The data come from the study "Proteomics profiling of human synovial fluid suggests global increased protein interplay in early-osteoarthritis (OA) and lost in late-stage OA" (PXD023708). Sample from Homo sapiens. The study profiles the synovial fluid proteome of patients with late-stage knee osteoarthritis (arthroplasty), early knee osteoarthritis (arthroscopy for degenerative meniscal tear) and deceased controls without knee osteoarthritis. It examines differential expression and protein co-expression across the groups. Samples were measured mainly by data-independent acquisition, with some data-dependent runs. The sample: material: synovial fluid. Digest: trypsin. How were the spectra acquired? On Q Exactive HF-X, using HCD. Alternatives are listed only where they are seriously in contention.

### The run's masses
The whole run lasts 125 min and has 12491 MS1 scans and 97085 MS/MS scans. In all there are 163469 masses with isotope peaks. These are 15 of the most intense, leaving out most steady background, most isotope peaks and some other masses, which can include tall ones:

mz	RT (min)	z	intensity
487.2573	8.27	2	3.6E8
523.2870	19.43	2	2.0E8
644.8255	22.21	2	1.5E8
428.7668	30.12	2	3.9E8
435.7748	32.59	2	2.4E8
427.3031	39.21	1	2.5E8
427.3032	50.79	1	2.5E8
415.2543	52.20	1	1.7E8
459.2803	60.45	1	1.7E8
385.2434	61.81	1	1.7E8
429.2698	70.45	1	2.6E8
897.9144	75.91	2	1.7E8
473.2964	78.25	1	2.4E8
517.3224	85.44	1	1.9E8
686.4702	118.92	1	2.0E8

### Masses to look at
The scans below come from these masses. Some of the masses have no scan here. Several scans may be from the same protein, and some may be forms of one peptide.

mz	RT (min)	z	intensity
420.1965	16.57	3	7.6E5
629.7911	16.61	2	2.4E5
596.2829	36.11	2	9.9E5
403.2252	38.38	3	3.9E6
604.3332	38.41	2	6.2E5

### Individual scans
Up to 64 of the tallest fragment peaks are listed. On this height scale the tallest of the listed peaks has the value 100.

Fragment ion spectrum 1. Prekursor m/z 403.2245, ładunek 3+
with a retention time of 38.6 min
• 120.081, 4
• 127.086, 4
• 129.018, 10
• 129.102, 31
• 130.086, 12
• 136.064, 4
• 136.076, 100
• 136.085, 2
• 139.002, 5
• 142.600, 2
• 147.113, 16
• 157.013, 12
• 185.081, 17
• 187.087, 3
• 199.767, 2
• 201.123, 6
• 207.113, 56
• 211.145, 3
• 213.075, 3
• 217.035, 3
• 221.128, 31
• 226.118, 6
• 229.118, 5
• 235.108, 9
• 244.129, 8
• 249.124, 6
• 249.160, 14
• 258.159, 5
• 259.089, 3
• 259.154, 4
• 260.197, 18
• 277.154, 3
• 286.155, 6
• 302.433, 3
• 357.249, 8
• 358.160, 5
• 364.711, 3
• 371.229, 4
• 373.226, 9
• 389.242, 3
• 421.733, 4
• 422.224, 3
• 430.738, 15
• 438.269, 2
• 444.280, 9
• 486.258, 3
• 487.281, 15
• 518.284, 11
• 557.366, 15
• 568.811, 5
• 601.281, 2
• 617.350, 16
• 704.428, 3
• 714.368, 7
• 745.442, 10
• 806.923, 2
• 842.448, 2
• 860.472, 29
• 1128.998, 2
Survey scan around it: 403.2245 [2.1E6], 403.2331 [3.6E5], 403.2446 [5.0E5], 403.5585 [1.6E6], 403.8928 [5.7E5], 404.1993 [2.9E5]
Call: AYIN(+0.98)KVEELK
Match confidence: 99%
Protein: Acyl-CoA-binding protein (DBI, P07108)
Ions assigned:
• 120.081, 4 (unassigned)
• 127.086, 4 (unassigned)
• 129.018, 10 (unassigned)
• 129.102, 31 (y1-H2O)
• 130.086, 12 (y1-NH3)
• 136.064, 4 (unassigned)
• 136.076, 100 (Imm-Y)
• 136.085, 2 (unassigned)
• 139.002, 5 (unassigned)
• 142.600, 2 (unassigned)
• 147.113, 16 (y1)
• 157.013, 12 (unassigned)
• 185.081, 17 (unassigned)
• 187.087, 3 (unassigned)
• 199.767, 2 (unassigned)
• 201.123, 6 (internal-IN(+0.98)-CO)
• 207.113, 56 (a2)
• 211.145, 3 (unassigned)
• 213.075, 3 (unassigned)
• 217.035, 3 (unassigned)
• 221.128, 31 (unassigned)
• 226.118, 6 (unassigned)
• 229.118, 5 (internal-IN(+0.98))
• 235.108, 9 (b2)
• 244.129, 8 (internal-N(+0.98)K)
• 249.124, 6 (unassigned)
• 249.160, 14 (internal-YI-CO)
• 258.159, 5 (unassigned)
• 259.089, 3 (unassigned)
• 259.154, 4 (unassigned)
• 260.197, 18 (y2)
• 277.154, 3 (internal-YI)
• 286.155, 6 (unassigned)
• 302.433, 3 (unassigned)
• 357.249, 8 (unassigned)
• 358.160, 5 (internal-VEE)
• 364.711, 3 (y6-NH3^2)
• 371.229, 4 (y3-H2O)
• 373.226, 9 (y6^2)
• 389.242, 3 (y3)
• 421.733, 4 (y7-H2O^2)
• 422.224, 3 (y7-NH3^2)
• 430.738, 15 (y7^2)
• 438.269, 2 (unassigned)
• 444.280, 9 (unassigned)
• 486.258, 3 (internal-KVEE)
• 487.281, 15 (y8^2)
• 518.284, 11 (y4)
• 557.366, 15 (unassigned)
• 568.811, 5 (y9^2)
• 601.281, 2 (unassigned)
• 617.350, 16 (y5)
• 704.428, 3 (unassigned)
• 714.368, 7 (unassigned)
• 745.442, 10 (y6)
• 806.923, 2 (unassigned)
• 842.448, 2 (unassigned)
• 860.472, 29 (y7)
• 1128.998, 2 (unassigned)

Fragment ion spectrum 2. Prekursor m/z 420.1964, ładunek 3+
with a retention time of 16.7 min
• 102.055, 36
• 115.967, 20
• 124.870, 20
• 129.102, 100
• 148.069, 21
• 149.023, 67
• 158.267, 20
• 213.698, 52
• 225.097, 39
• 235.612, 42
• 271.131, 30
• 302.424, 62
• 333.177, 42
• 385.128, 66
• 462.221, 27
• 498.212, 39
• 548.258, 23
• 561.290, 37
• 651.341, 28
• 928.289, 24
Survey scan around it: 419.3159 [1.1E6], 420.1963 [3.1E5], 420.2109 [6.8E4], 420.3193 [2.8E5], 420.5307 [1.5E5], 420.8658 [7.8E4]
Call: SHC(+57.02)IAEVEKDA
Match confidence: 99%
Protein: Albumin (ALB, P02769, Bos taurus), a common contaminant
Ions assigned:
• 102.055, 36 (Imm-E)
• 115.967, 20 (unassigned)
• 124.870, 20 (unassigned)
• 129.102, 100 (unassigned)
• 148.069, 21 (unassigned)
• 149.023, 67 (unassigned)
• 158.267, 20 (unassigned)
• 213.698, 52 (unassigned)
• 225.097, 39 (b2)
• 235.612, 42 (unassigned)
• 271.131, 30 (unassigned)
• 302.424, 62 (unassigned)
• 333.177, 42 (y3)
• 385.128, 66 (b3)
• 462.221, 27 (y4)
• 498.212, 39 (b4)
• 548.258, 23 (unassigned)
• 561.290, 37 (y5)
• 651.341, 28 (unassigned)
• 928.289, 24 (unassigned)

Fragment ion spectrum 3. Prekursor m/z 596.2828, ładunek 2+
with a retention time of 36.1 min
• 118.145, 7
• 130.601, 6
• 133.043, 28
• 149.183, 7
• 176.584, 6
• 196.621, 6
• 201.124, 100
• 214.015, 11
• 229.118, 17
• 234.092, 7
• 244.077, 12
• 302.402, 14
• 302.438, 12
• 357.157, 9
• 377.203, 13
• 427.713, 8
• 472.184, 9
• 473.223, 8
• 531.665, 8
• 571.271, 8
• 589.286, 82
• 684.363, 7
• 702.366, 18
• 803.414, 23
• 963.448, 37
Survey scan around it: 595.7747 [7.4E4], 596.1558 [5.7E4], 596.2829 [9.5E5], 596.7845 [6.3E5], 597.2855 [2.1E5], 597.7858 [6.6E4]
Call: DIC(+57.02)TLPDTEK
Match confidence: 99%
Protein: Albumin (ALB, P02769, Bos taurus), a common contaminant
Ions assigned:
• 118.145, 7 (unassigned)
• 130.601, 6 (unassigned)
• 133.043, 28 (Imm-C(cam))
• 149.183, 7 (unassigned)
• 176.584, 6 (unassigned)
• 196.621, 6 (unassigned)
• 201.124, 100 (a2)
• 214.015, 11 (unassigned)
• 229.118, 17 (b2)
• 234.092, 7 (unassigned)
• 244.077, 12 (unassigned)
• 302.402, 14 (unassigned)
• 302.438, 12 (unassigned)
• 357.157, 9 (unassigned)
• 377.203, 13 (y3)
• 427.713, 8 (unassigned)
• 472.184, 9 (b4-H2O)
• 473.223, 8 (y8-H2O^2)
• 531.665, 8 (unassigned)
• 571.271, 8 (y5-H2O)
• 589.286, 82 (y5)
• 684.363, 7 (y6-H2O)
• 702.366, 18 (y6)
• 803.414, 23 (y7)
• 963.448, 37 (y8)

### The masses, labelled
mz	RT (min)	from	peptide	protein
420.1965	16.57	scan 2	SHC(+57.02)IAEVEKDA	ALB of Bos taurus, a contaminant
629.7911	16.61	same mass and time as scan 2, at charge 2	SHC(+57.02)IAEVEKDA	ALB of Bos taurus, a contaminant
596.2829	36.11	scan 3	DIC(+57.02)TLPDTEK	ALB of Bos taurus, a contaminant
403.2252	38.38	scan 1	AYIN(+0.98)KVEELK	DBI
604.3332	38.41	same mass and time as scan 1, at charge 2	AYIN(+0.98)KVEELK	DBI

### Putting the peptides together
- Scans 2 and 3: 2 peptides of Albumin (ALB, P02769, Bos taurus), a common contaminant. These scans cover residues 310-320 and 535-544 of its 607 residues.